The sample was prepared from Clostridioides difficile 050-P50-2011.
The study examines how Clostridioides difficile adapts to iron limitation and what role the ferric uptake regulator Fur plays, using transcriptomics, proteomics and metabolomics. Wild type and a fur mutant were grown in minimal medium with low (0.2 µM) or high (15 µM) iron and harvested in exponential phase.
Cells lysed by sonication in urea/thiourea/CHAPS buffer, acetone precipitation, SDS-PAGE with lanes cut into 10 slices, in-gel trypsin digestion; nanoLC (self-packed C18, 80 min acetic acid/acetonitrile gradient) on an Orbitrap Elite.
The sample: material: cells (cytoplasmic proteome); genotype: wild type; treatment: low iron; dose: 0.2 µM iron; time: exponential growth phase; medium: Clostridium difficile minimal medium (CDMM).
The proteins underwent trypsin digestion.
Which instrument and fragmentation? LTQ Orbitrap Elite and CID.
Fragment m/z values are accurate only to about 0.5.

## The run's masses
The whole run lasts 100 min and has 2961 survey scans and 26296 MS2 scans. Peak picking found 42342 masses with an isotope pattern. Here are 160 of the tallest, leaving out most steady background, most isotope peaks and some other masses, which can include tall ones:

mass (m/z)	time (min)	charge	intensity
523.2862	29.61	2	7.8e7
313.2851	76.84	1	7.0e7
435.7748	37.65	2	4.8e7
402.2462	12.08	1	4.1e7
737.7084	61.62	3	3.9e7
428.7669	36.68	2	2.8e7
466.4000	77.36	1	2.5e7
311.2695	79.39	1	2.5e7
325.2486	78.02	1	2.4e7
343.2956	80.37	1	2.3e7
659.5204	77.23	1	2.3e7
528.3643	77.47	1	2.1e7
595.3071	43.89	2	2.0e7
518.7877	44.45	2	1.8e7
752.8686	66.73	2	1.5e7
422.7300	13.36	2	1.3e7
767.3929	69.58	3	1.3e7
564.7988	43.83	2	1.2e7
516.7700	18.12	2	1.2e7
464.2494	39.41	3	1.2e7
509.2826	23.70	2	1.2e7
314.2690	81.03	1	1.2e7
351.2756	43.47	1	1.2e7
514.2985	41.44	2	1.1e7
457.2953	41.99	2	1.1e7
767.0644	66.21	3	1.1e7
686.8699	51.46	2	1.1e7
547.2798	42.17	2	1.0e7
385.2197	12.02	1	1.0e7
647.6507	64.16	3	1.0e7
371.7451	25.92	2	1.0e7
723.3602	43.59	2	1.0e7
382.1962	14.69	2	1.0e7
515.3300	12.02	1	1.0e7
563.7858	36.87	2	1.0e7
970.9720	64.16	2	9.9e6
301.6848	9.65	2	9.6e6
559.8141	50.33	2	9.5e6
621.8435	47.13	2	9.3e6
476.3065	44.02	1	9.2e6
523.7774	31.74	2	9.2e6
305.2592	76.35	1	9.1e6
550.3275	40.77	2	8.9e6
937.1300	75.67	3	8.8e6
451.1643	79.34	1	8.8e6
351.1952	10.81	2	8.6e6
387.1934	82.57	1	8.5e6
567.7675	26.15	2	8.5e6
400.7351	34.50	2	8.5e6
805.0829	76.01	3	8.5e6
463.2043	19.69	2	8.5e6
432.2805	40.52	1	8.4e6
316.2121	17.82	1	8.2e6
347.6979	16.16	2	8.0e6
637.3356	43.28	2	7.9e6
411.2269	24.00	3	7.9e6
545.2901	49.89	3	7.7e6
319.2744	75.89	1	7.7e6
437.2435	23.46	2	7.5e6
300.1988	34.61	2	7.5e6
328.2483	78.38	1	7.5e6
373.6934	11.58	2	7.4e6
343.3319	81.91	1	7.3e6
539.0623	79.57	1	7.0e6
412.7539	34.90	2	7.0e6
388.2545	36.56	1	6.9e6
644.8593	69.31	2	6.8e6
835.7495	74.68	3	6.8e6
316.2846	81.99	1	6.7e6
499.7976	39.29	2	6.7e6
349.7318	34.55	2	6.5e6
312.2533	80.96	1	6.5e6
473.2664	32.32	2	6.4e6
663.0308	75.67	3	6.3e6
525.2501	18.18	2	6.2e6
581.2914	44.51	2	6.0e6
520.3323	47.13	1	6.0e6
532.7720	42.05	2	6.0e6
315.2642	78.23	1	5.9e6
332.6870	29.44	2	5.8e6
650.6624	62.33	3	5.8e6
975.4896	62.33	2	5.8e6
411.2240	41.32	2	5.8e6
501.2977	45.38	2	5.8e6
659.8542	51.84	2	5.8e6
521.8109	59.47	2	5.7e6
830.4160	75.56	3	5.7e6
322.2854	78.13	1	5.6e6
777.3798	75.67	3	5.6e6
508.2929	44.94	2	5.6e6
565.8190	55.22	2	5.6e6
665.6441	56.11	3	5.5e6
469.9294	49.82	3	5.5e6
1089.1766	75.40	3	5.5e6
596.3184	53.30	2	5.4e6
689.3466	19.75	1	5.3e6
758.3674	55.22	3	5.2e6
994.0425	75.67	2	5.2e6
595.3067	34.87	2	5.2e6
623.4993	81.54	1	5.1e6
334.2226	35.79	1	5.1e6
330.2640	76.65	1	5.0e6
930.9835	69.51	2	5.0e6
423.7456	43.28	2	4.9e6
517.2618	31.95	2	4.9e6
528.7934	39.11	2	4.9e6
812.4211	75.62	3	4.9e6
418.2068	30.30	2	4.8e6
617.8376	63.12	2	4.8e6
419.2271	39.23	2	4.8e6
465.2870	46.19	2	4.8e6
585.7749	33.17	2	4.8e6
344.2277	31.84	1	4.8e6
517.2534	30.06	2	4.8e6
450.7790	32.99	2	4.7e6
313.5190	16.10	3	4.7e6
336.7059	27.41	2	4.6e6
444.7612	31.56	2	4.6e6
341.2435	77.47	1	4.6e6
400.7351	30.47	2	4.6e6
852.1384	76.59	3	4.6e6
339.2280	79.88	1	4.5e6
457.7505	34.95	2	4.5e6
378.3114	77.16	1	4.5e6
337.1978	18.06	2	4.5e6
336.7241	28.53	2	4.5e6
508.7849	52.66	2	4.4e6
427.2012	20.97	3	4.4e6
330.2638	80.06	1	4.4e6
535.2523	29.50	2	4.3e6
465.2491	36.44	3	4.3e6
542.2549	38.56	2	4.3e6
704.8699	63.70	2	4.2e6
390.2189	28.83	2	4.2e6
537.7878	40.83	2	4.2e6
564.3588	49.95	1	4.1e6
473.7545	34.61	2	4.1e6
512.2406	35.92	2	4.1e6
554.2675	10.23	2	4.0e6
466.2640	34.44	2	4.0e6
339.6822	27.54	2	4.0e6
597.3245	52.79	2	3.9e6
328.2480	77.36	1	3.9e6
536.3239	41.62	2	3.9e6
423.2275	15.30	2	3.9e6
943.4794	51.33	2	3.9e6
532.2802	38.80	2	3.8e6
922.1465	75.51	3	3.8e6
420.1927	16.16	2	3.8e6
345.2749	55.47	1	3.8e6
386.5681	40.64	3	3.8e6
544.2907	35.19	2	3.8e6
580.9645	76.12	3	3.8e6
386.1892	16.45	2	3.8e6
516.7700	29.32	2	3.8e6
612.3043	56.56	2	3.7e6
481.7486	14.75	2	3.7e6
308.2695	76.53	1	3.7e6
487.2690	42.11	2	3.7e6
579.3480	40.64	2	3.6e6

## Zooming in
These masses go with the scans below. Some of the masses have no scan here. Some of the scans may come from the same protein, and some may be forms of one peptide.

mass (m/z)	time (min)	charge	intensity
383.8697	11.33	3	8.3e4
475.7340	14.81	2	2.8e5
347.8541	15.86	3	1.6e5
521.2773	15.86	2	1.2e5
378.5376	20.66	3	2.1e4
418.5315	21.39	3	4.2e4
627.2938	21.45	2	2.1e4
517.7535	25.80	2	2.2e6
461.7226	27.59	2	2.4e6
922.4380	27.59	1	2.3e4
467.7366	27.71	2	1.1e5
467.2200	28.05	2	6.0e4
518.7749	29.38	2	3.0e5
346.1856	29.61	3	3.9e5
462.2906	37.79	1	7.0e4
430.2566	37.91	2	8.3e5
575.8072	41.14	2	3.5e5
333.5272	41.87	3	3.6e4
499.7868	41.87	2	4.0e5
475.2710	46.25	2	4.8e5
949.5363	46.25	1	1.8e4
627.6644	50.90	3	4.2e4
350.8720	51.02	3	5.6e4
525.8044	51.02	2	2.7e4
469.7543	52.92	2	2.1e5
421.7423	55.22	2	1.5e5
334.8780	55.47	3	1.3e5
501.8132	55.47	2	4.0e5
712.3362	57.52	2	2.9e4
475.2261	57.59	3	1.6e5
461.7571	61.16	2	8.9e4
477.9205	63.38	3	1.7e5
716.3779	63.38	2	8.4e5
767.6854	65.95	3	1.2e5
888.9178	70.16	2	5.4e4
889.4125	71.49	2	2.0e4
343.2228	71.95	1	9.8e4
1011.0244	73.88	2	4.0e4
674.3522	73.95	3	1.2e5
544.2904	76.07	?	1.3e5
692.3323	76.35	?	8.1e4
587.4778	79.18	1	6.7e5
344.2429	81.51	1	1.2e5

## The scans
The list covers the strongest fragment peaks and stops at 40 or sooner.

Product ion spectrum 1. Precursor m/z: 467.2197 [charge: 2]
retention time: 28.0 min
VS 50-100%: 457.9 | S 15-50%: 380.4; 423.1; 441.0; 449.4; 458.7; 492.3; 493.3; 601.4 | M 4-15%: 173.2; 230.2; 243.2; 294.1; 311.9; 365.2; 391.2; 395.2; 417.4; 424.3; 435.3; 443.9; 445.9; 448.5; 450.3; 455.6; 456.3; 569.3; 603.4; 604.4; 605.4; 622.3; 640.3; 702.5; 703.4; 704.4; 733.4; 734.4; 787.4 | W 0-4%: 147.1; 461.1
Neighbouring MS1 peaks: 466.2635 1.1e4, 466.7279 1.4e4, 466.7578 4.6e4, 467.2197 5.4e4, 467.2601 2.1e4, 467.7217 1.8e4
Best candidate: [Gln->pyro-Glu]-QSLEQAM[Oxidation]K 0.95
From: DUF4132 domain-containing protein (CD630_03400, Q18D80)
What each peak is: 147.1 = y1, 365.2 = y3, 493.3 = y4, 622.3 = y5, 569.3 = b5, 640.3 = b6, 787.4 = b7, 605.4 = y5-NH3, 423.1 = b4-H2O, 457.9 = precursor-H2O²⁺

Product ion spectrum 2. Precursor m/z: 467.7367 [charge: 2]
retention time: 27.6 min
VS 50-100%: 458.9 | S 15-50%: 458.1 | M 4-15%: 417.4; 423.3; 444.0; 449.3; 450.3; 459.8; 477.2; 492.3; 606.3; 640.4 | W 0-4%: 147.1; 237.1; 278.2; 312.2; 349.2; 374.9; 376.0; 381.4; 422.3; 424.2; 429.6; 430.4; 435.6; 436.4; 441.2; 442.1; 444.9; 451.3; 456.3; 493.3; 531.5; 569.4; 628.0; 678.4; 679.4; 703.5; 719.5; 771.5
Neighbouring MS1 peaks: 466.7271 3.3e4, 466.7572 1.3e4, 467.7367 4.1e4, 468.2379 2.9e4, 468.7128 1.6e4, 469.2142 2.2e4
Best candidate: QSLEQAMK 0.99
From: DUF4132 domain-containing protein (CD630_03400, Q18D80)
What each peak is: 147.1 = y1, 278.2 = y2, 349.2 = y3, 477.2 = y4, 606.3 = y5, 312.2 = b3-NH3, 441.2 = b4-NH3, 640.4 = b6-NH3, 458.9 = precursor-H2O²⁺

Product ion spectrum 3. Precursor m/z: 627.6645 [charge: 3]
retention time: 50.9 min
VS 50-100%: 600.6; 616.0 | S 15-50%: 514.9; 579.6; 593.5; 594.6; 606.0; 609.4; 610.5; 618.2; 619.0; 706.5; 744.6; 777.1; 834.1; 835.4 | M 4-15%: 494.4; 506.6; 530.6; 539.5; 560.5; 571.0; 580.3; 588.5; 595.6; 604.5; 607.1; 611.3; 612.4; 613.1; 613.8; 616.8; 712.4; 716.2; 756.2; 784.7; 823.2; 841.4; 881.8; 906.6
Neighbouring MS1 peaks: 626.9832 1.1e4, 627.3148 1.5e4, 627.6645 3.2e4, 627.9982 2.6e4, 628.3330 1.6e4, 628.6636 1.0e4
Best candidate: QSLEQAM[Oxidation]KNEIVFTVK 0.99
From: DUF4132 domain-containing protein (CD630_03400, Q18D80)
What each peak is: 494.4 = y4, 593.5 = y5, 706.5 = y6, 835.4 = y7, 539.5 = y9²⁺, 613.1 = y10²⁺, 712.4 = y12²⁺, 777.1 = y13²⁺, 588.5 = b10²⁺

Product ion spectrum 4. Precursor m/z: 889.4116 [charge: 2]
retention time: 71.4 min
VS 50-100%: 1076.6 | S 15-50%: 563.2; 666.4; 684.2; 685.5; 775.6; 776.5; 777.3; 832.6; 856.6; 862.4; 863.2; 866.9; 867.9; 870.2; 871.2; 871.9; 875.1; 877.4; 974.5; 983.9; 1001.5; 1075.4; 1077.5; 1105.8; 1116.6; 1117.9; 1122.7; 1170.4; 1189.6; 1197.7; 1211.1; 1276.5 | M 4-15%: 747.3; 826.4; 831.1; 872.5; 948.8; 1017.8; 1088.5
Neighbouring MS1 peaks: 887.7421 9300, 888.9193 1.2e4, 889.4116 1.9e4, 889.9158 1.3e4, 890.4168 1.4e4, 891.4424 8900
Best candidate: DIDGTSIWIDVDEN[Deamidated]GK 0.80; else another sequence or form 0.20
From: DUF4132 domain-containing protein (CD630_03400, Q18D80), if the peptide is right
What each peak is: 563.2 = y5, 777.3 = y7, 1076.6 = y9, 1189.6 = y10, 1276.5 = y11, 775.6 = y14²⁺, 1001.5 = b9, 1116.6 = b10, 684.2 = b7-H2O, 1088.5 = a10, 1077.5 = y9+i

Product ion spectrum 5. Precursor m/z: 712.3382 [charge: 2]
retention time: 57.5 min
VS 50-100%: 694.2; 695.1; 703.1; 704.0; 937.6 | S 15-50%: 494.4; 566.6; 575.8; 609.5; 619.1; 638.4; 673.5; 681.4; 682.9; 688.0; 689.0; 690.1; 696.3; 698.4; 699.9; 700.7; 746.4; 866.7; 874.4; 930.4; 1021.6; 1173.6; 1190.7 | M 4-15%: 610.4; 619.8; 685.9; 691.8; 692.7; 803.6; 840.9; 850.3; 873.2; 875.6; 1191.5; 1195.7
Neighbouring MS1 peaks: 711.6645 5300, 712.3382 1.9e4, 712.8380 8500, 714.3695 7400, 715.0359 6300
Best candidate: WSEFQHDLFSK 0.99
From: DUF4132 domain-containing protein (CD630_03400, Q18D80)
What each peak is: 494.4 = y4, 609.5 = y5, 746.4 = y6, 1021.6 = y8, 930.4 = b7, 1190.7 = b9, 1173.6 = b9-NH3, 703.1 = precursor-H2O²⁺, 1191.5 = b9+i

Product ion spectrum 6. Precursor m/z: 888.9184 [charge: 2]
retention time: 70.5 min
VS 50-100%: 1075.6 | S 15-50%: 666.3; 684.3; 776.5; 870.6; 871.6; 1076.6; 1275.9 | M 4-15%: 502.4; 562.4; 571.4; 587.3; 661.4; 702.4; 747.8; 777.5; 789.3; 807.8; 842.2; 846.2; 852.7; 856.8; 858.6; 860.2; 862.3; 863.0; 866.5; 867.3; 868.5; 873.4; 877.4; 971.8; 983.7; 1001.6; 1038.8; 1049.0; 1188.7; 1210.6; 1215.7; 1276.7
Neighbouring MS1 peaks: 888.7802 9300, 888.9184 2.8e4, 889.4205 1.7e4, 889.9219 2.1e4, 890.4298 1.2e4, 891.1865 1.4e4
Best candidate: DIDGTSIWIDVDENGK 0.90
From: DUF4132 domain-containing protein (CD630_03400, Q18D80)
What each peak is: 562.4 = y5, 661.4 = y6, 776.5 = y7, 1075.6 = y9, 1188.7 = y10, 1275.9 = y11, 502.4 = b5, 702.4 = b7, 1001.6 = b9, 1215.7 = b11, 571.4 = b6-H2O, 983.7 = b9-H2O, 777.5 = y7+i, 1076.6 = y9+i, 1276.7 = y11+i

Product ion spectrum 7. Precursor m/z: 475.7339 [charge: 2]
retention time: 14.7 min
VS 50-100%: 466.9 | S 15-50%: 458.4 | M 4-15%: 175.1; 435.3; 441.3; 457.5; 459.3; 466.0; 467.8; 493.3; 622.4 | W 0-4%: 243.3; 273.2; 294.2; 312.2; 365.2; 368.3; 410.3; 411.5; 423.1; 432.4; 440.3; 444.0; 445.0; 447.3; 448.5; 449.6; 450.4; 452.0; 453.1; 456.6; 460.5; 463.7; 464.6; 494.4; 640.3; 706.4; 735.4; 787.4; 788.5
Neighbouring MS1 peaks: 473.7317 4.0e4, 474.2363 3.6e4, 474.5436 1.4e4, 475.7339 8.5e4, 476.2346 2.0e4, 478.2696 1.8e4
Relative to scan 2, this peptide measures about 15.99 Da heavier. Shifted by that mass: scan 2's y2 to 294.2, y3 to 365.2, y4 to 493.3, y5 to 622.4.
Best candidate: QSLEQAM[Oxidation]K 0.99
From: DUF4132 domain-containing protein (CD630_03400, Q18D80)
What each peak is: 294.2 = y2, 365.2 = y3, 493.3 = y4, 622.4 = y5, 458.4 = b4, 440.3 = b4-H2O, 441.3 = b4-NH3, 640.3 = b6-NH3, 787.4 = b7-NH3, 466.9 = precursor-H2O²⁺, 459.3 = b4+i, 494.4 = y4+i, 788.5 = b7-NH3+i

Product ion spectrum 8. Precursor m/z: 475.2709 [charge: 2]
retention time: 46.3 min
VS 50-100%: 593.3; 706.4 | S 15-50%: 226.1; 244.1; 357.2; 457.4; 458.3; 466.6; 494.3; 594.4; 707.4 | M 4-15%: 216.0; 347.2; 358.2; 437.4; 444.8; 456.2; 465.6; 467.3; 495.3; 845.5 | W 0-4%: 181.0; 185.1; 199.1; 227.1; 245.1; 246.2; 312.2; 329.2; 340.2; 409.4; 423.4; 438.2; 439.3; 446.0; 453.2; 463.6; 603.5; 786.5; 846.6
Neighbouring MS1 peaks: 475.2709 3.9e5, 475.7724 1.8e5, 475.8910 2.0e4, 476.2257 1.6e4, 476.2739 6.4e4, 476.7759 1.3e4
Against scan 3, this peptide measures about 931.44 Da lighter. The peaks in common include scan 3's y4, y5 and y6.
Best candidate: NEIVFTVK 0.99
From: DUF4132 domain-containing protein (CD630_03400, Q18D80)
What each peak is: 246.2 = y2, 347.2 = y3, 494.3 = y4, 593.3 = y5, 706.4 = y6, 244.1 = b2, 357.2 = b3, 456.2 = b4, 226.1 = b2-H2O, 340.2 = b3-NH3, 439.3 = b4-NH3, 216.0 = a2, 466.6 = precursor-H2O²⁺, 358.2 = b3+i, 495.3 = y4+i, 594.4 = y5+i, 707.4 = y6+i

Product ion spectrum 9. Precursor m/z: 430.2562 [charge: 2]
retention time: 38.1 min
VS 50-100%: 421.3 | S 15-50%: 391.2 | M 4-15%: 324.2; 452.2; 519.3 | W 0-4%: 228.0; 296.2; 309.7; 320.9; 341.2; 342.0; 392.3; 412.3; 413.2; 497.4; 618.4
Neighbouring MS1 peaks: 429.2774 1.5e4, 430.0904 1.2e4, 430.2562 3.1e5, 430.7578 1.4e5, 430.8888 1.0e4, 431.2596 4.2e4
Best candidate: QIVQPFK 0.50; else QLVQPFK 0.50
From: DUF4132 domain-containing protein (CD630_03400, Q18D80)
What each peak is for the leading candidate: 391.2 = y3, 519.3 = y4, 618.4 = y5, 341.2 = b3, 324.2 = b3-NH3, 452.2 = b4-NH3, 421.3 = precursor-H2O²⁺, 392.3 = y3+i

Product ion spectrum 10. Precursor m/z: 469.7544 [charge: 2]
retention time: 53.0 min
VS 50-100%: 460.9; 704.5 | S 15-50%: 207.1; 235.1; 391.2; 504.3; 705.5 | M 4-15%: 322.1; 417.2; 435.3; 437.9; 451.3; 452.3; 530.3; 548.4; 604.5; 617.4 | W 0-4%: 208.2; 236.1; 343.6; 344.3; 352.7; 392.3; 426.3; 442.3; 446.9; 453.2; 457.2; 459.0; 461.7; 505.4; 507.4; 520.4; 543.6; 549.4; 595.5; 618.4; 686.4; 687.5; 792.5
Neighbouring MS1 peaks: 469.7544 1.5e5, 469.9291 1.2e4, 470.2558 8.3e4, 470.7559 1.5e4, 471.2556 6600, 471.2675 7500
Best candidate: SFSLLPM[Oxidation]K 0.99
From: DUF4132 domain-containing protein (CD630_03400, Q18D80)
What each peak is: 391.2 = y3, 504.3 = y4, 617.4 = y5, 704.5 = y6, 352.7 = y6²⁺, 426.3 = y7²⁺, 235.1 = b2, 322.1 = b3, 435.3 = b4, 548.4 = b5, 792.5 = b7, 686.4 = y6-H2O, 417.2 = b4-H2O, 530.3 = b5-H2O, 207.1 = a2, 460.9 = precursor-H2O²⁺, 392.3 = y3+i, 505.4 = y4+i, 549.4 = b5+i, 618.4 = y5+i, 687.5 = y6-H2O+i, 705.5 = y6+i

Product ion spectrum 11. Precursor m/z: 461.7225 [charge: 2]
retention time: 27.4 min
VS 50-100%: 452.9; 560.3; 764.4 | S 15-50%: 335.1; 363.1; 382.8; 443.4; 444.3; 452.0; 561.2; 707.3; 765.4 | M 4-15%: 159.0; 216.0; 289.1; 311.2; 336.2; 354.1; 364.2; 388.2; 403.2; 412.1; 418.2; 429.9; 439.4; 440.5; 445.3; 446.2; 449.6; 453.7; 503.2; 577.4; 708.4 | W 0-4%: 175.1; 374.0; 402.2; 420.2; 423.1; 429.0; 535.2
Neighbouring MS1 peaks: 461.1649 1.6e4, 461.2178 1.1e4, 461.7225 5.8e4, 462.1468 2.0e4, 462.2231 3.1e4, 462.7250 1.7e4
Best candidate: SAGFGDVNR 0.99
From: DUF4132 domain-containing protein (CD630_03400, Q18D80)
What each peak is: 175.1 = y1, 289.1 = y2, 388.2 = y3, 503.2 = y4, 560.3 = y5, 707.3 = y6, 354.1 = y6²⁺, 764.4 = y7, 382.8 = y7²⁺, 418.2 = y8²⁺, 159.0 = b2, 216.0 = b3, 363.1 = b4, 420.2 = b5, 535.2 = b6, 402.2 = b5-H2O, 335.1 = a4, 452.9 = precursor-H2O²⁺, 364.2 = b4+i, 561.2 = y5+i, 708.4 = y6+i, 765.4 = y7+i

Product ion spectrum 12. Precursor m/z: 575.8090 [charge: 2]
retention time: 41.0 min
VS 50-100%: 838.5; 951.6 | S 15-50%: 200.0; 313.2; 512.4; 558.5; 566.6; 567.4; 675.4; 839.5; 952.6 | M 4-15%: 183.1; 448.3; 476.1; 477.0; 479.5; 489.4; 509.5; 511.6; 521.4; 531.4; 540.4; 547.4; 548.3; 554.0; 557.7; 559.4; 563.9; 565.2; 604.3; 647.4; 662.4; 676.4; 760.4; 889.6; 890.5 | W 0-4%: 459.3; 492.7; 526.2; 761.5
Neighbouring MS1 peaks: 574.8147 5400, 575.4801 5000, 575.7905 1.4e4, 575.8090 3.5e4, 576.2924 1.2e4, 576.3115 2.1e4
Best candidate: AQLYADATLGK 0.99
From: DUF4132 domain-containing protein (CD630_03400, Q18D80)
What each peak is: 489.4 = y5, 604.3 = y6, 675.4 = y7, 838.5 = y8, 951.6 = y9, 540.4 = y10²⁺, 200.0 = b2, 313.2 = b3, 547.4 = b5, 662.4 = b6, 531.4 = y10-H2O²⁺, 183.1 = b2-NH3, 459.3 = b4-NH3, 448.3 = a4, 476.1 = b4 or y9²⁺, 566.6 = precursor-H2O²⁺, 676.4 = y7+i, 839.5 = y8+i, 952.6 = y9+i

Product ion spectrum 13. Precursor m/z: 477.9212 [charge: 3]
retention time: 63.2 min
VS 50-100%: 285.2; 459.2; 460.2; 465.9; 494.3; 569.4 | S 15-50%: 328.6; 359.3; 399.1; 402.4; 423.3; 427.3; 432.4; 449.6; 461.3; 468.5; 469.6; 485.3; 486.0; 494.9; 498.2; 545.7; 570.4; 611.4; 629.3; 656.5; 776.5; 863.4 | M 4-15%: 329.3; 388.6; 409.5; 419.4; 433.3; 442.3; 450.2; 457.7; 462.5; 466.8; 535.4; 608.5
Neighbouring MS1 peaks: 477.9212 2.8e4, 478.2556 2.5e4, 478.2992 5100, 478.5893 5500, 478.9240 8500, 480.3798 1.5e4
Best candidate: ESEVALFSPISPR 0.99
From: DUF4132 domain-containing protein (CD630_03400, Q18D80)
What each peak is: 359.3 = y3, 569.4 = y5, 285.2 = y5²⁺, 656.5 = y6, 328.6 = y6²⁺, 402.4 = y7²⁺, 459.2 = y8²⁺, 494.3 = y9²⁺, 608.5 = y11²⁺, 776.5 = b7, 863.4 = b8, 432.4 = b8²⁺, 427.3 = b4-H2O, 611.4 = b6-H2O, 423.3 = b8-H2O²⁺, 629.3 = b6 or b12²⁺, 570.4 = y5+i

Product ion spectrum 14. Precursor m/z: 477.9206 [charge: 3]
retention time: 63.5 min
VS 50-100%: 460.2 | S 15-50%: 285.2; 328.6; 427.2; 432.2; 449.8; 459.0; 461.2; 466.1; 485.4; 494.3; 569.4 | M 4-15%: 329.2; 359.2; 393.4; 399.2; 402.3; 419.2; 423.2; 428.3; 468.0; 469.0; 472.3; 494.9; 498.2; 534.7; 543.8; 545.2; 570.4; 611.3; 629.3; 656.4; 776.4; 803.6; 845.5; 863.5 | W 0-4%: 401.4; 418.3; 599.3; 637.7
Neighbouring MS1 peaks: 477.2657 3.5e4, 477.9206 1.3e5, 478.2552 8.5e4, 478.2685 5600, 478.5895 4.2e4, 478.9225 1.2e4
The same precursor as scan 13 and at about the same time. Recurring here: scan 13's y3, y5, y5²⁺, y6, y6²⁺, y7²⁺, y8²⁺ and y9²⁺.
Best candidate: ESEVALFSPISPR 0.99
From: DUF4132 domain-containing protein (CD630_03400, Q18D80)
What each peak is: 359.2 = y3, 472.3 = y4, 569.4 = y5, 285.2 = y5²⁺, 656.4 = y6, 328.6 = y6²⁺, 803.6 = y7, 402.3 = y7²⁺, 459.0 = y8²⁺, 494.3 = y9²⁺, 543.8 = y10²⁺, 629.3 = b6, 776.4 = b7, 863.5 = b8, 432.2 = b8²⁺, 449.8 = y8-H2O²⁺, 485.4 = y9-H2O²⁺, 599.3 = y11-H2O²⁺, 427.2 = b4-H2O, 498.2 = b5-H2O, 611.3 = b6-H2O, 845.5 = b8-H2O, 423.2 = b8-H2O²⁺, 428.3 = b4-H2O+i, 570.4 = y5+i

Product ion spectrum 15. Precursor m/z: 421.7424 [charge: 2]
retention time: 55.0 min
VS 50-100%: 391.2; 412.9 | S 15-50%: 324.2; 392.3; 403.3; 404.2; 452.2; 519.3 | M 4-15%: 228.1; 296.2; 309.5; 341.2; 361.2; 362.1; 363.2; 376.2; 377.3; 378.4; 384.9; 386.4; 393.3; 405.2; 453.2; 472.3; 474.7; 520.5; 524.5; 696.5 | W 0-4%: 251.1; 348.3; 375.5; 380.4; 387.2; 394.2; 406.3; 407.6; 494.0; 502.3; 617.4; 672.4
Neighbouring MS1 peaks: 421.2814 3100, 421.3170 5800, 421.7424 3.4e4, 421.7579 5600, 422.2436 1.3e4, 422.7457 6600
Best candidate: [Gln->pyro-Glu]-QIVQPFK 0.45; else [Gln->pyro-Glu]-QLVQPFK 0.45
From: DUF4132 domain-containing protein (CD630_03400, Q18D80)
What each peak is for the leading candidate: 391.2 = y3, 519.3 = y4, 324.2 = b3, 452.2 = b4, 696.5 = b6, 502.3 = y4-NH3, 296.2 = a3, 412.9 = precursor-H2O²⁺, 392.3 = y3+i, 453.2 = b4+i

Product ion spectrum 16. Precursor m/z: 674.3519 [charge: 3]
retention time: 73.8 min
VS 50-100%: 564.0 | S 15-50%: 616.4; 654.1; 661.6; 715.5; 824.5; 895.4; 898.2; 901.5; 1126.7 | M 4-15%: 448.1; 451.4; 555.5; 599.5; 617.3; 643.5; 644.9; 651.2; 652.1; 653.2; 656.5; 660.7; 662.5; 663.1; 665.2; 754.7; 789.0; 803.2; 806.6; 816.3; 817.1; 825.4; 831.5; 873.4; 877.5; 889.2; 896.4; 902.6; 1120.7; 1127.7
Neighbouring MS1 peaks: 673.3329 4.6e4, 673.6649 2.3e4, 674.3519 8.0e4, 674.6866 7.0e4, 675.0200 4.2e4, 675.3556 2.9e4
Best candidate: LIESAM[Oxidation]YAPQWVNIIEK 0.99
From: DUF4132 domain-containing protein (CD630_03400, Q18D80)
What each peak is: 616.4 = y5, 715.5 = y6, 901.5 = y7, 451.4 = y7²⁺, 1126.7 = y9, 564.0 = y9²⁺, 599.5 = y10²⁺, 754.7 = y12²⁺, 898.2 = y15²⁺, 824.5 = b7, 895.4 = b8, 1120.7 = b10, 654.1 = b11²⁺, 817.1 = b14²⁺, 873.4 = b15²⁺, 889.2 = y15-H2O²⁺, 877.5 = b8-H2O, 644.9 = b11-H2O²⁺, 617.3 = y5+i, 825.4 = b7+i, 896.4 = b8+i, 902.6 = y7+i, 1127.7 = y9+i

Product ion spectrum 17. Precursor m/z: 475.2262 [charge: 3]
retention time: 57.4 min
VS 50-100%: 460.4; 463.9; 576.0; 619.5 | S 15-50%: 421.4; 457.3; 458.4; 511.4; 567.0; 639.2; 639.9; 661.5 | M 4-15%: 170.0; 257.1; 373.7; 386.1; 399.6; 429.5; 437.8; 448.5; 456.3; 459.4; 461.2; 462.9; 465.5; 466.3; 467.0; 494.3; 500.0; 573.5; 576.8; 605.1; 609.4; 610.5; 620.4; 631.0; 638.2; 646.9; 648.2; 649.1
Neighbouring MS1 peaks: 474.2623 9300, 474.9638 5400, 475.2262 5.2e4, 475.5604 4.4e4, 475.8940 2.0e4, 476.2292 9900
Best candidate: WSEFQHDLFSK 0.99
From: DUF4132 domain-containing protein (CD630_03400, Q18D80)
What each peak is: 494.3 = y4, 609.4 = y5, 373.7 = y6²⁺, 437.8 = y7²⁺, 511.4 = y8²⁺, 576.0 = y9²⁺, 619.5 = y10²⁺, 639.2 = b10²⁺

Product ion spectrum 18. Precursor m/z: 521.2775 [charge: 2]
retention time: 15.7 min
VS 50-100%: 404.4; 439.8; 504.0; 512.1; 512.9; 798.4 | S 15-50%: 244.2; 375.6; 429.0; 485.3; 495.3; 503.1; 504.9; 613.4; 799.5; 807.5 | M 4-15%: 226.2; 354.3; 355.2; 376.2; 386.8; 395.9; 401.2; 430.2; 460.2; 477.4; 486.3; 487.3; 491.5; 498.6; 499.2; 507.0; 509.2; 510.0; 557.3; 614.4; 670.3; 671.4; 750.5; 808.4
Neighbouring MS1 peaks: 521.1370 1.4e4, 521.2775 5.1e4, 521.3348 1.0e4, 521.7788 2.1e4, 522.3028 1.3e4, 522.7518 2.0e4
Best candidate: YAGHQIQPK 0.99
From: DUF4132 domain-containing protein (CD630_03400, Q18D80)
What each peak is: 244.2 = y2, 485.3 = y4, 613.4 = y5, 750.5 = y6, 375.6 = y6²⁺, 807.5 = y7, 404.4 = y7²⁺, 439.8 = y8²⁺, 557.3 = b5, 670.3 = b6, 798.4 = b7, 226.2 = y2-H2O, 354.3 = y3-H2O, 355.2 = y3-NH3, 401.2 = a4, 512.1 = precursor-H2O²⁺, 486.3 = y4+i, 614.4 = y5+i, 671.4 = b6+i, 799.5 = b7+i, 808.4 = y7+i

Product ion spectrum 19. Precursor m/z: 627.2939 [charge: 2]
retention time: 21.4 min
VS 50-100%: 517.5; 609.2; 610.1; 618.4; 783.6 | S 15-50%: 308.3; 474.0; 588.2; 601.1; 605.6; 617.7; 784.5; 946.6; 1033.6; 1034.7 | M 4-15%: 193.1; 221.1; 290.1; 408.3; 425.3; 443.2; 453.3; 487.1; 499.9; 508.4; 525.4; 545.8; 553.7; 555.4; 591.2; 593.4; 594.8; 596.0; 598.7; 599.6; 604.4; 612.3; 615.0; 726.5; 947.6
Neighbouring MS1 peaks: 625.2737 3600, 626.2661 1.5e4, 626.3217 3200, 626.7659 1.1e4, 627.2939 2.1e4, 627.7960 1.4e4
Best candidate: GYSYGSNYSKK 0.99
From: DUF4132 domain-containing protein (CD630_03400, Q18D80)
What each peak is: 525.4 = y4, 726.5 = y6, 783.6 = y7, 946.6 = y8, 474.0 = y8²⁺, 1033.6 = y9, 517.5 = y9²⁺, 221.1 = b2, 308.3 = b3, 453.3 = b4-H2O, 193.1 = a2, 443.2 = a4, 508.4 = y4-NH3 or y9-H2O²⁺, 618.4 = precursor-H2O²⁺, 784.5 = y7+i, 947.6 = y8+i, 1034.7 = y9+i

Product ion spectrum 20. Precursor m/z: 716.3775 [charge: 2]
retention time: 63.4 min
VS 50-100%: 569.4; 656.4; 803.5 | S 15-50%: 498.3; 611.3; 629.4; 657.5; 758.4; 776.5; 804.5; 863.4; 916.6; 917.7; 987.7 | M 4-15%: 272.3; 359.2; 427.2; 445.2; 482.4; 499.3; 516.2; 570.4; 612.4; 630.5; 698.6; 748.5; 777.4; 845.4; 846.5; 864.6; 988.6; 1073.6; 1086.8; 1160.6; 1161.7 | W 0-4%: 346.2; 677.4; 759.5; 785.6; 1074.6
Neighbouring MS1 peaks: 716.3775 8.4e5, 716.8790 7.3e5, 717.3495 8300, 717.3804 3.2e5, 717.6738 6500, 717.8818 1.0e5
Same neutral mass as scan 14, in a different charge state and at about the same time. The peaks in common include scan 14's b6, b7, b8, y3, y5, y6 and y7.
Best candidate: ESEVALFSPISPR 0.99
From: DUF4132 domain-containing protein (CD630_03400, Q18D80)
What each peak is: 272.3 = y2, 359.2 = y3, 569.4 = y5, 656.4 = y6, 803.5 = y7, 916.6 = y8, 987.7 = y9, 1086.8 = y10, 346.2 = b3, 445.2 = b4, 516.2 = b5, 629.4 = b6, 776.5 = b7, 863.4 = b8, 1073.6 = b10, 1160.6 = b11, 785.6 = y7-H2O, 427.2 = b4-H2O, 498.3 = b5-H2O, 611.3 = b6-H2O, 758.4 = b7-H2O, 845.4 = b8-H2O, 748.5 = a7, 570.4 = y5+i, 630.5 = b6+i, 657.5 = y6+i, 759.5 = b7-H2O+i, 777.4 = b7+i, 804.5 = y7+i, 846.5 = b8-H2O+i, 864.6 = b8+i, 917.7 = y8+i, 988.6 = y9+i, 1074.6 = b10+i, 1161.7 = b11+i

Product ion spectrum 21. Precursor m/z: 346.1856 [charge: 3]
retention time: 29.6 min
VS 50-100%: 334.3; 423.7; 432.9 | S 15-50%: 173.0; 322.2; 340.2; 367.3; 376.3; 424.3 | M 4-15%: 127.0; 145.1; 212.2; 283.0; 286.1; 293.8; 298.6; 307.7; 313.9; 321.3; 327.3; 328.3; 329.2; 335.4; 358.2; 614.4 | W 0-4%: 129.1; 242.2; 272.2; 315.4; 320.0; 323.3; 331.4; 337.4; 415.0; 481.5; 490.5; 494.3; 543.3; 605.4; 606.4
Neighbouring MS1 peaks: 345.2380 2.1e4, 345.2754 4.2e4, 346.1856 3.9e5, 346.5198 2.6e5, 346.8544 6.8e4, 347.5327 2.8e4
Best candidate: GDLKEATFR 0.99
From: DUF4132 domain-containing protein (CD630_03400, Q18D80)
What each peak is: 322.2 = y2, 212.2 = y3²⁺, 494.3 = y4, 376.3 = y6²⁺, 432.9 = y7²⁺, 490.5 = y8²⁺, 173.0 = b2, 286.1 = b3, 543.3 = b5, 272.2 = b5²⁺, 614.4 = b6, 307.7 = b6²⁺, 358.2 = b7²⁺, 367.3 = y6-H2O²⁺, 145.1 = a2, 340.2 = precursor-H2O³⁺

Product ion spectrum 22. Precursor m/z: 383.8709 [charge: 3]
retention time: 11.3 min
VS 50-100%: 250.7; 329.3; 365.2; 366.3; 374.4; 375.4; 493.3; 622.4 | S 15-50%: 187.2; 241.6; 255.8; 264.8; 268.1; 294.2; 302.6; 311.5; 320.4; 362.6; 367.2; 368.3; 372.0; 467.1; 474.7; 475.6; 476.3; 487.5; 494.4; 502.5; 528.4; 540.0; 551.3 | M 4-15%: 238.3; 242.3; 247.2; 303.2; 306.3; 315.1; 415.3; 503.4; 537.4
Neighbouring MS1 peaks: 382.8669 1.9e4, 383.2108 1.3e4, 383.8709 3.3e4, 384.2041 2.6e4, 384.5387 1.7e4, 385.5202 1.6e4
Compared with scan 7, the neutral mass is about 199.14 Da heavier. Shared peaks include that scan's y2, y3, y4 and y5.
Best candidate: AKQSLEQAM[Oxidation]K 0.99
From: DUF4132 domain-containing protein (CD630_03400, Q18D80)
What each peak is: 294.2 = y2, 365.2 = y3, 493.3 = y4, 247.2 = y4²⁺, 622.4 = y5, 540.0 = y9²⁺, 415.3 = b4, 528.4 = b5, 264.8 = b5²⁺, 329.3 = b6²⁺, 502.5 = b9²⁺, 320.4 = b6-H2O²⁺, 494.4 = y4+i

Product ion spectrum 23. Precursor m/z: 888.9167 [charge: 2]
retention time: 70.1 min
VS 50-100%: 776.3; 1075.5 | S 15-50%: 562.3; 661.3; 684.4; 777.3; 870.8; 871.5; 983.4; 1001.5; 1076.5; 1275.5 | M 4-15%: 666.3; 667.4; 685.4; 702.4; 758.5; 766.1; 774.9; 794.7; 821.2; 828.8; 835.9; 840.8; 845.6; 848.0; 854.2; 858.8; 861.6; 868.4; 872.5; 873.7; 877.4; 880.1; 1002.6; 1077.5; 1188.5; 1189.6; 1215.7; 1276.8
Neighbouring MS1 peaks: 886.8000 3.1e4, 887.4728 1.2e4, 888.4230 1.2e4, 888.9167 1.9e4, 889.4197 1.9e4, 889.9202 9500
The same precursor as scan 6 and at about the same time. Recurring here: scan 6's b9, b11, y5, y6, y7, y9, y10 and y11.
Best candidate: DIDGTSIWIDVDENGK 0.90
From: DUF4132 domain-containing protein (CD630_03400, Q18D80)
What each peak is: 562.3 = y5, 661.3 = y6, 776.3 = y7, 1075.5 = y9, 1188.5 = y10, 1275.5 = y11, 774.9 = y14²⁺, 702.4 = b7, 1001.5 = b9, 1215.7 = b11, 758.5 = y7-H2O, 684.4 = b7-H2O, 880.1 = precursor-H2O²⁺, 685.4 = b7-H2O+i, 777.3 = y7+i, 1002.6 = b9+i, 1076.5 = y9+i, 1189.6 = y10+i

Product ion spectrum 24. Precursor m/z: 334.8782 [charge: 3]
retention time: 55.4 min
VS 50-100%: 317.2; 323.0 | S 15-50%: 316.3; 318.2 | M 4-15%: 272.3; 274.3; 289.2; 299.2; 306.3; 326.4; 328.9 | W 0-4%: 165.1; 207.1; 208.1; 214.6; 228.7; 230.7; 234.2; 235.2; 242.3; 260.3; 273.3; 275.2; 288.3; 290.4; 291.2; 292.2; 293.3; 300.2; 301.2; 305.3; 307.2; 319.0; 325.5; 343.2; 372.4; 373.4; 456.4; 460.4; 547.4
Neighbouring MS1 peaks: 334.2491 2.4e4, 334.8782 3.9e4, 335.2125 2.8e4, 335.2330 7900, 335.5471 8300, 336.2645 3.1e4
Best candidate: KDVLSSLLK 0.90
From: DUF4132 domain-containing protein (CD630_03400, Q18D80)
What each peak is: 460.4 = y4, 230.7 = y4²⁺, 547.4 = y5, 274.3 = y5²⁺, 343.2 = b3, 456.4 = b4, 272.3 = b5²⁺

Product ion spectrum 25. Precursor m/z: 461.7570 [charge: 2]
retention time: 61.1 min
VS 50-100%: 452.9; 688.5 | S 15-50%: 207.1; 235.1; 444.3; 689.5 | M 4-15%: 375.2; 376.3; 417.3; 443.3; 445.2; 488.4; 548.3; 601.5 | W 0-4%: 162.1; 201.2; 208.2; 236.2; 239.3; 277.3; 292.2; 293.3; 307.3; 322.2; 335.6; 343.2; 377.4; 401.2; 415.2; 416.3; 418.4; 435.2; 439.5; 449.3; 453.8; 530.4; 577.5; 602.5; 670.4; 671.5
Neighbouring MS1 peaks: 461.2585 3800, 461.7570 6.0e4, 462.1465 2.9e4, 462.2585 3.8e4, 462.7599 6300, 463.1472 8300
Compared with scan 10, this peptide measures about 15.99 Da lighter. The peaks in common include scan 10's b2, b3 and b5. Shifted by that mass: scan 10's y3 to 375.2, y4 to 488.4, y5 to 601.5, y6 to 688.5.
Best candidate: SFSLLPMK 0.99
From: DUF4132 domain-containing protein (CD630_03400, Q18D80)
What each peak is: 375.2 = y3, 488.4 = y4, 601.5 = y5, 688.5 = y6, 235.1 = b2, 322.2 = b3, 548.3 = b5, 670.4 = y6-H2O, 417.3 = b4-H2O, 530.4 = b5-H2O, 207.1 = a2, 452.9 = precursor-H2O²⁺, 602.5 = y5+i, 689.5 = y6+i

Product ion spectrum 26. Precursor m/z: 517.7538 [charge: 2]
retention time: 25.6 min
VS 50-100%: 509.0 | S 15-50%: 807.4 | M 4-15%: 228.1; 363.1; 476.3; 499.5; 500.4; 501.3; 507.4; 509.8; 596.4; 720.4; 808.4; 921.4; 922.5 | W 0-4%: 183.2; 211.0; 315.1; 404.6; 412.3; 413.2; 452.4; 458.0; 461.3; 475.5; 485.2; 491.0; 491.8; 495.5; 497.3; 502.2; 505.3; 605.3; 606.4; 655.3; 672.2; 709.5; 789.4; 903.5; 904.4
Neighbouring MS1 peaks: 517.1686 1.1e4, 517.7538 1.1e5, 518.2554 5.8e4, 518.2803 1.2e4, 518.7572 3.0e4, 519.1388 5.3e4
Best candidate: INSDELSEK 0.50; else INSDEISEK 0.50
From: DUF4132 domain-containing protein (CD630_03400, Q18D80)
What each peak is for the leading candidate: 363.1 = y3, 476.3 = y4, 605.3 = y5, 720.4 = y6, 807.4 = y7, 921.4 = y8, 228.1 = b2, 789.4 = y7-H2O, 904.4 = y8-NH3, 211.0 = b2-NH3, 509.0 = precursor-H2O²⁺, 606.4 = y5+i, 808.4 = y7+i, 922.5 = y8+i

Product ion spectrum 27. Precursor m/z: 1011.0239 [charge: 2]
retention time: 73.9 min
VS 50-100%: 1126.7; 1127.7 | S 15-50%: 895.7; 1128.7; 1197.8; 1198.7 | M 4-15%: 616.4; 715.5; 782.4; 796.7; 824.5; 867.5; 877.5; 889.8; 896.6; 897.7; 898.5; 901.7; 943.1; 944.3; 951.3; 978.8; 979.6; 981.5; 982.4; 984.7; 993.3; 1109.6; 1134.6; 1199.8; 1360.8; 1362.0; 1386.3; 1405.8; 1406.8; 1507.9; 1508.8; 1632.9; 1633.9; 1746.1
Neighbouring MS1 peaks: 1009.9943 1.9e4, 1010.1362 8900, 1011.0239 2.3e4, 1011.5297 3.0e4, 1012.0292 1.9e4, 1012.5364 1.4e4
The same neutral mass as scan 16, at another charge and at about the same time. The peaks in common include scan 16's b7, b8, y5, y6, y7 and y9.
Best candidate: LIESAM[Oxidation]YAPQWVNIIEK 0.99
From: DUF4132 domain-containing protein (CD630_03400, Q18D80)
What each peak is: 616.4 = y5, 715.5 = y6, 901.7 = y7, 1126.7 = y9, 1197.8 = y10, 1360.8 = y11, 1507.9 = y12, 824.5 = b7, 895.7 = b8, 1405.8 = b12, 1632.9 = b14, 1746.1 = b15, 877.5 = b8-H2O, 867.5 = a8, 896.6 = b8+i, 1127.7 = y9+i, 1198.7 = y10+i, 1362.0 = y11+i, 1406.8 = b12+i, 1508.8 = y12+i, 1633.9 = b14+i

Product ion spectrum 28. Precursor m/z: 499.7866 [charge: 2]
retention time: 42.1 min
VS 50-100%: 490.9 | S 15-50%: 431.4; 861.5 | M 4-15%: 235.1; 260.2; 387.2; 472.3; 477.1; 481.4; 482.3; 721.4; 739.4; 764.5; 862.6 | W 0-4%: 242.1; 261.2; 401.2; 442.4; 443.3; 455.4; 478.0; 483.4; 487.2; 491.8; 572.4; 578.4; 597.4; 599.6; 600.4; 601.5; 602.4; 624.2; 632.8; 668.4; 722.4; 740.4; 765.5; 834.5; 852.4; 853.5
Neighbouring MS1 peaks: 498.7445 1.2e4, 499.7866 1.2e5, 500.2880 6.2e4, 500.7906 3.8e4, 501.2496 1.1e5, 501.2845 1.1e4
Best candidate: HPYVLELK 0.98
From: DUF4132 domain-containing protein (CD630_03400, Q18D80)
What each peak is: 260.2 = y2, 764.5 = y6, 861.5 = y7, 431.4 = y7²⁺, 235.1 = b2, 739.4 = b6, 852.4 = b7, 721.4 = b6-H2O, 490.9 = precursor-H2O²⁺, 722.4 = b6-H2O+i, 740.4 = b6+i, 765.5 = y6+i, 853.5 = b7+i, 862.6 = y7+i

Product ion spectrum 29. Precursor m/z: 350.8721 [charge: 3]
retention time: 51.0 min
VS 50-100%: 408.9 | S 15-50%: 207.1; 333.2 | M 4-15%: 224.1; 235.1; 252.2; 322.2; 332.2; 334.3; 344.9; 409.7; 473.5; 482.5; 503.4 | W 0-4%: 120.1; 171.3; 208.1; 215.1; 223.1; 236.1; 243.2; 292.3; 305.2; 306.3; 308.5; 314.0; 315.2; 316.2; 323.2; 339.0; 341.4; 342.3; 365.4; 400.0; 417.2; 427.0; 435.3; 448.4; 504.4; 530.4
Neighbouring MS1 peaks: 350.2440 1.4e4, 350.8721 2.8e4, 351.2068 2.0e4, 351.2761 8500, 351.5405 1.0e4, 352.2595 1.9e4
Compared with scan 25, this peptide measures about 128.10 Da heavier. The peaks in common include scan 25's b2 and b3. Shifted by that mass: that scan's y3 to 503.4 (y4 here).
Best candidate: SFSLLPMKK 0.99
From: DUF4132 domain-containing protein (CD630_03400, Q18D80)
What each peak is: 503.4 = y4, 252.2 = y4²⁺, 408.9 = y7²⁺, 482.5 = y8²⁺, 235.1 = b2, 322.2 = b3, 435.3 = b4, 207.1 = a2, 504.4 = y4+i

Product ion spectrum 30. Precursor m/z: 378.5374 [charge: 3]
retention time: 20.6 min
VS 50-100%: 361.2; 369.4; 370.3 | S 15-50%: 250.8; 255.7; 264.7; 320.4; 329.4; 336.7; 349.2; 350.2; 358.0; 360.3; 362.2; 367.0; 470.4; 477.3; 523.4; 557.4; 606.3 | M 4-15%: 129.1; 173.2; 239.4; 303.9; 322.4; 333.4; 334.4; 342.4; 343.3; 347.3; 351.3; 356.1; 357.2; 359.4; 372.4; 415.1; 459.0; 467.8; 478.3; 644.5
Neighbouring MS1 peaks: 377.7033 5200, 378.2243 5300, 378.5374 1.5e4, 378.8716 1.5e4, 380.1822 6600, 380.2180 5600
Relative to scan 22, this peptide measures about 16.00 Da lighter. The peaks in common include scan 22's b4, b5²⁺ and b6²⁺. Shifted by that mass, divided by the ion's charge: that scan's y3 to 349.2, y4 to 477.3, y4²⁺ to 239.4, y5 to 606.3.
Best candidate: AKQSLEQAMK 0.99
From: DUF4132 domain-containing protein (CD630_03400, Q18D80)
What each peak is: 349.2 = y3, 477.3 = y4, 239.4 = y4²⁺, 606.3 = y5, 303.9 = y5²⁺, 360.3 = y6²⁺, 467.8 = y8²⁺, 415.1 = b4, 264.7 = b5²⁺, 329.4 = b6²⁺, 129.1 = y1-H2O, 255.7 = b5-H2O²⁺, 320.4 = b6-H2O²⁺, 478.3 = y4+i

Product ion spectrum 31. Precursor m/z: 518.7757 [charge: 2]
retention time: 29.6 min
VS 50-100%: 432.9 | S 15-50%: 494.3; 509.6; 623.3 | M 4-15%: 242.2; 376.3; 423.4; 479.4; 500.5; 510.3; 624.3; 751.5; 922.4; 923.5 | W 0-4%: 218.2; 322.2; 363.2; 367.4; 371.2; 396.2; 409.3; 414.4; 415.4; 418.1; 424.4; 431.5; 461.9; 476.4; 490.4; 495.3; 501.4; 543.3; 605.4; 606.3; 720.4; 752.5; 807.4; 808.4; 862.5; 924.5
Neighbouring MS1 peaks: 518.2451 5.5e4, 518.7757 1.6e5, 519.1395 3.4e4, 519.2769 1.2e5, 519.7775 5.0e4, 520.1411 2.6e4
Same neutral mass as scan 21, at another charge and at about the same time. The peaks in common include scan 21's b5, y2, y4, y6²⁺ and y7²⁺.
Best candidate: GDLKEATFR 0.99
From: DUF4132 domain-containing protein (CD630_03400, Q18D80)
What each peak is: 322.2 = y2, 494.3 = y4, 623.3 = y5, 751.5 = y6, 376.3 = y6²⁺, 432.9 = y7²⁺, 414.4 = b4, 543.3 = b5, 605.4 = y5-H2O, 509.6 = precursor-H2O²⁺, 495.3 = y4+i, 624.3 = y5+i, 752.5 = y6+i

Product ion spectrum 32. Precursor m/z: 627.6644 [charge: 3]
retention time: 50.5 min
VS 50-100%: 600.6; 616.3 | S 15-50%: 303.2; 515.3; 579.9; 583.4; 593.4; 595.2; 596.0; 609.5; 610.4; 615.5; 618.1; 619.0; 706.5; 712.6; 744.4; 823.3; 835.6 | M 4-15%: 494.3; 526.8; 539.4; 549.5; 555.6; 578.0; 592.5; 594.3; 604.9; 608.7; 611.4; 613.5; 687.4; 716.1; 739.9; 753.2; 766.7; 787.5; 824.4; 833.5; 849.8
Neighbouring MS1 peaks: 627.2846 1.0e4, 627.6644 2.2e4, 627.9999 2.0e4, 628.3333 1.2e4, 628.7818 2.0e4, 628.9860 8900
Same precursor as scan 3 and at about the same time. Recurring here: that scan's y4, y5, y6, y7, y9²⁺ and y12²⁺.
Best candidate: QSLEQAM[Oxidation]KNEIVFTVK 0.90
From: DUF4132 domain-containing protein (CD630_03400, Q18D80)
What each peak is: 494.3 = y4, 593.4 = y5, 706.5 = y6, 835.6 = y7, 539.4 = y9²⁺, 712.6 = y12²⁺, 833.5 = y14²⁺, 594.3 = y5+i

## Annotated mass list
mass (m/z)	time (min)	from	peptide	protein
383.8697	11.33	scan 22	AKQSLEQAM[Oxidation]K	DUF4132 domain-containing protein (Q18D80)
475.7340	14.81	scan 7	QSLEQAM[Oxidation]K	DUF4132 domain-containing protein (Q18D80)
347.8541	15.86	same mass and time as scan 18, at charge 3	YAGHQIQPK	DUF4132 domain-containing protein (Q18D80)
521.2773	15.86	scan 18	YAGHQIQPK	DUF4132 domain-containing protein (Q18D80)
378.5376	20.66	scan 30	AKQSLEQAMK	DUF4132 domain-containing protein (Q18D80)
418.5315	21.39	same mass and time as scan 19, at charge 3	GYSYGSNYSKK	DUF4132 domain-containing protein (Q18D80)
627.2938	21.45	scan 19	GYSYGSNYSKK	DUF4132 domain-containing protein (Q18D80)
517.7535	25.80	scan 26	INSDELSEK (I or L uncertain)	DUF4132 domain-containing protein (Q18D80)
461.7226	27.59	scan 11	SAGFGDVNR	DUF4132 domain-containing protein (Q18D80)
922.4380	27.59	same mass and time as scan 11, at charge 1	SAGFGDVNR	DUF4132 domain-containing protein (Q18D80)
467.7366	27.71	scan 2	QSLEQAMK	DUF4132 domain-containing protein (Q18D80)
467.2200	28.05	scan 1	[Gln->pyro-Glu]-QSLEQAM[Oxidation]K	DUF4132 domain-containing protein (Q18D80)
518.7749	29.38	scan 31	GDLKEATFR	DUF4132 domain-containing protein (Q18D80)
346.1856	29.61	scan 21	GDLKEATFR	DUF4132 domain-containing protein (Q18D80)
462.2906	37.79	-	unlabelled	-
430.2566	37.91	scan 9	QIVQPFK (I or L uncertain)	DUF4132 domain-containing protein (Q18D80)
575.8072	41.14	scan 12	AQLYADATLGK	DUF4132 domain-containing protein (Q18D80)
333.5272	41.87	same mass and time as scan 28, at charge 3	HPYVLELK	DUF4132 domain-containing protein (Q18D80)
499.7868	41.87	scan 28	HPYVLELK	DUF4132 domain-containing protein (Q18D80)
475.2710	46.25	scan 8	NEIVFTVK	DUF4132 domain-containing protein (Q18D80)
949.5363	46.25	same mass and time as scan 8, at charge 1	NEIVFTVK	DUF4132 domain-containing protein (Q18D80)
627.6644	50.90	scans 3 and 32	QSLEQAM[Oxidation]KNEIVFTVK	DUF4132 domain-containing protein (Q18D80)
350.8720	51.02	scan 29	SFSLLPMKK	DUF4132 domain-containing protein (Q18D80)
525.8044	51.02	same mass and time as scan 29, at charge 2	SFSLLPMKK	DUF4132 domain-containing protein (Q18D80)
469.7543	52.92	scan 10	SFSLLPM[Oxidation]K	DUF4132 domain-containing protein (Q18D80)
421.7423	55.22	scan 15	[Gln->pyro-Glu]-QIVQPFK (I or L uncertain)	DUF4132 domain-containing protein (Q18D80)
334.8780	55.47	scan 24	KDVLSSLLK	DUF4132 domain-containing protein (Q18D80)
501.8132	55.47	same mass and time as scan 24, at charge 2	KDVLSSLLK	DUF4132 domain-containing protein (Q18D80)
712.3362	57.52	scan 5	WSEFQHDLFSK	DUF4132 domain-containing protein (Q18D80)
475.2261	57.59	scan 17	WSEFQHDLFSK	DUF4132 domain-containing protein (Q18D80)
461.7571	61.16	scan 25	SFSLLPMK	DUF4132 domain-containing protein (Q18D80)
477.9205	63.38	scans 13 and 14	ESEVALFSPISPR	DUF4132 domain-containing protein (Q18D80)
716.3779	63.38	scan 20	ESEVALFSPISPR	DUF4132 domain-containing protein (Q18D80)
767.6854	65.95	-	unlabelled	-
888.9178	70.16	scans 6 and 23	DIDGTSIWIDVDENGK	DUF4132 domain-containing protein (Q18D80)
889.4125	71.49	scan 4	DIDGTSIWIDVDEN[Deamidated]GK (uncertain)	DUF4132 domain-containing protein (Q18D80), if the peptide is right
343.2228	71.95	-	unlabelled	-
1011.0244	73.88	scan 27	LIESAM[Oxidation]YAPQWVNIIEK	DUF4132 domain-containing protein (Q18D80)
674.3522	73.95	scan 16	LIESAM[Oxidation]YAPQWVNIIEK	DUF4132 domain-containing protein (Q18D80)
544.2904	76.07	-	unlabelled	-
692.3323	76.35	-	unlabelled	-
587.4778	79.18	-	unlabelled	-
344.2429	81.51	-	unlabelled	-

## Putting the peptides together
- Scans 1, 2, 3, 5, 6, 7, 8, 9, 10, 11, 12, 13, 14, 15, 16, 17, 18, 19, 20, 21, 22, 23, 24, 25, 26, 27, 28, 29, 30, 31 and 32: 19 peptides of DUF4132 domain-containing protein (CD630_03400, Q18D80). These scans cover residues 1036-1054, 1081-1097, 1124-1136, 1180-1190, 1211-1228, 1264-1272, 1293-1308, 1330-1337, 1350-1367, 1435-1452, 1461-1469 and 1475-1483 of its 1685 residues. Scan 4 may belong here too.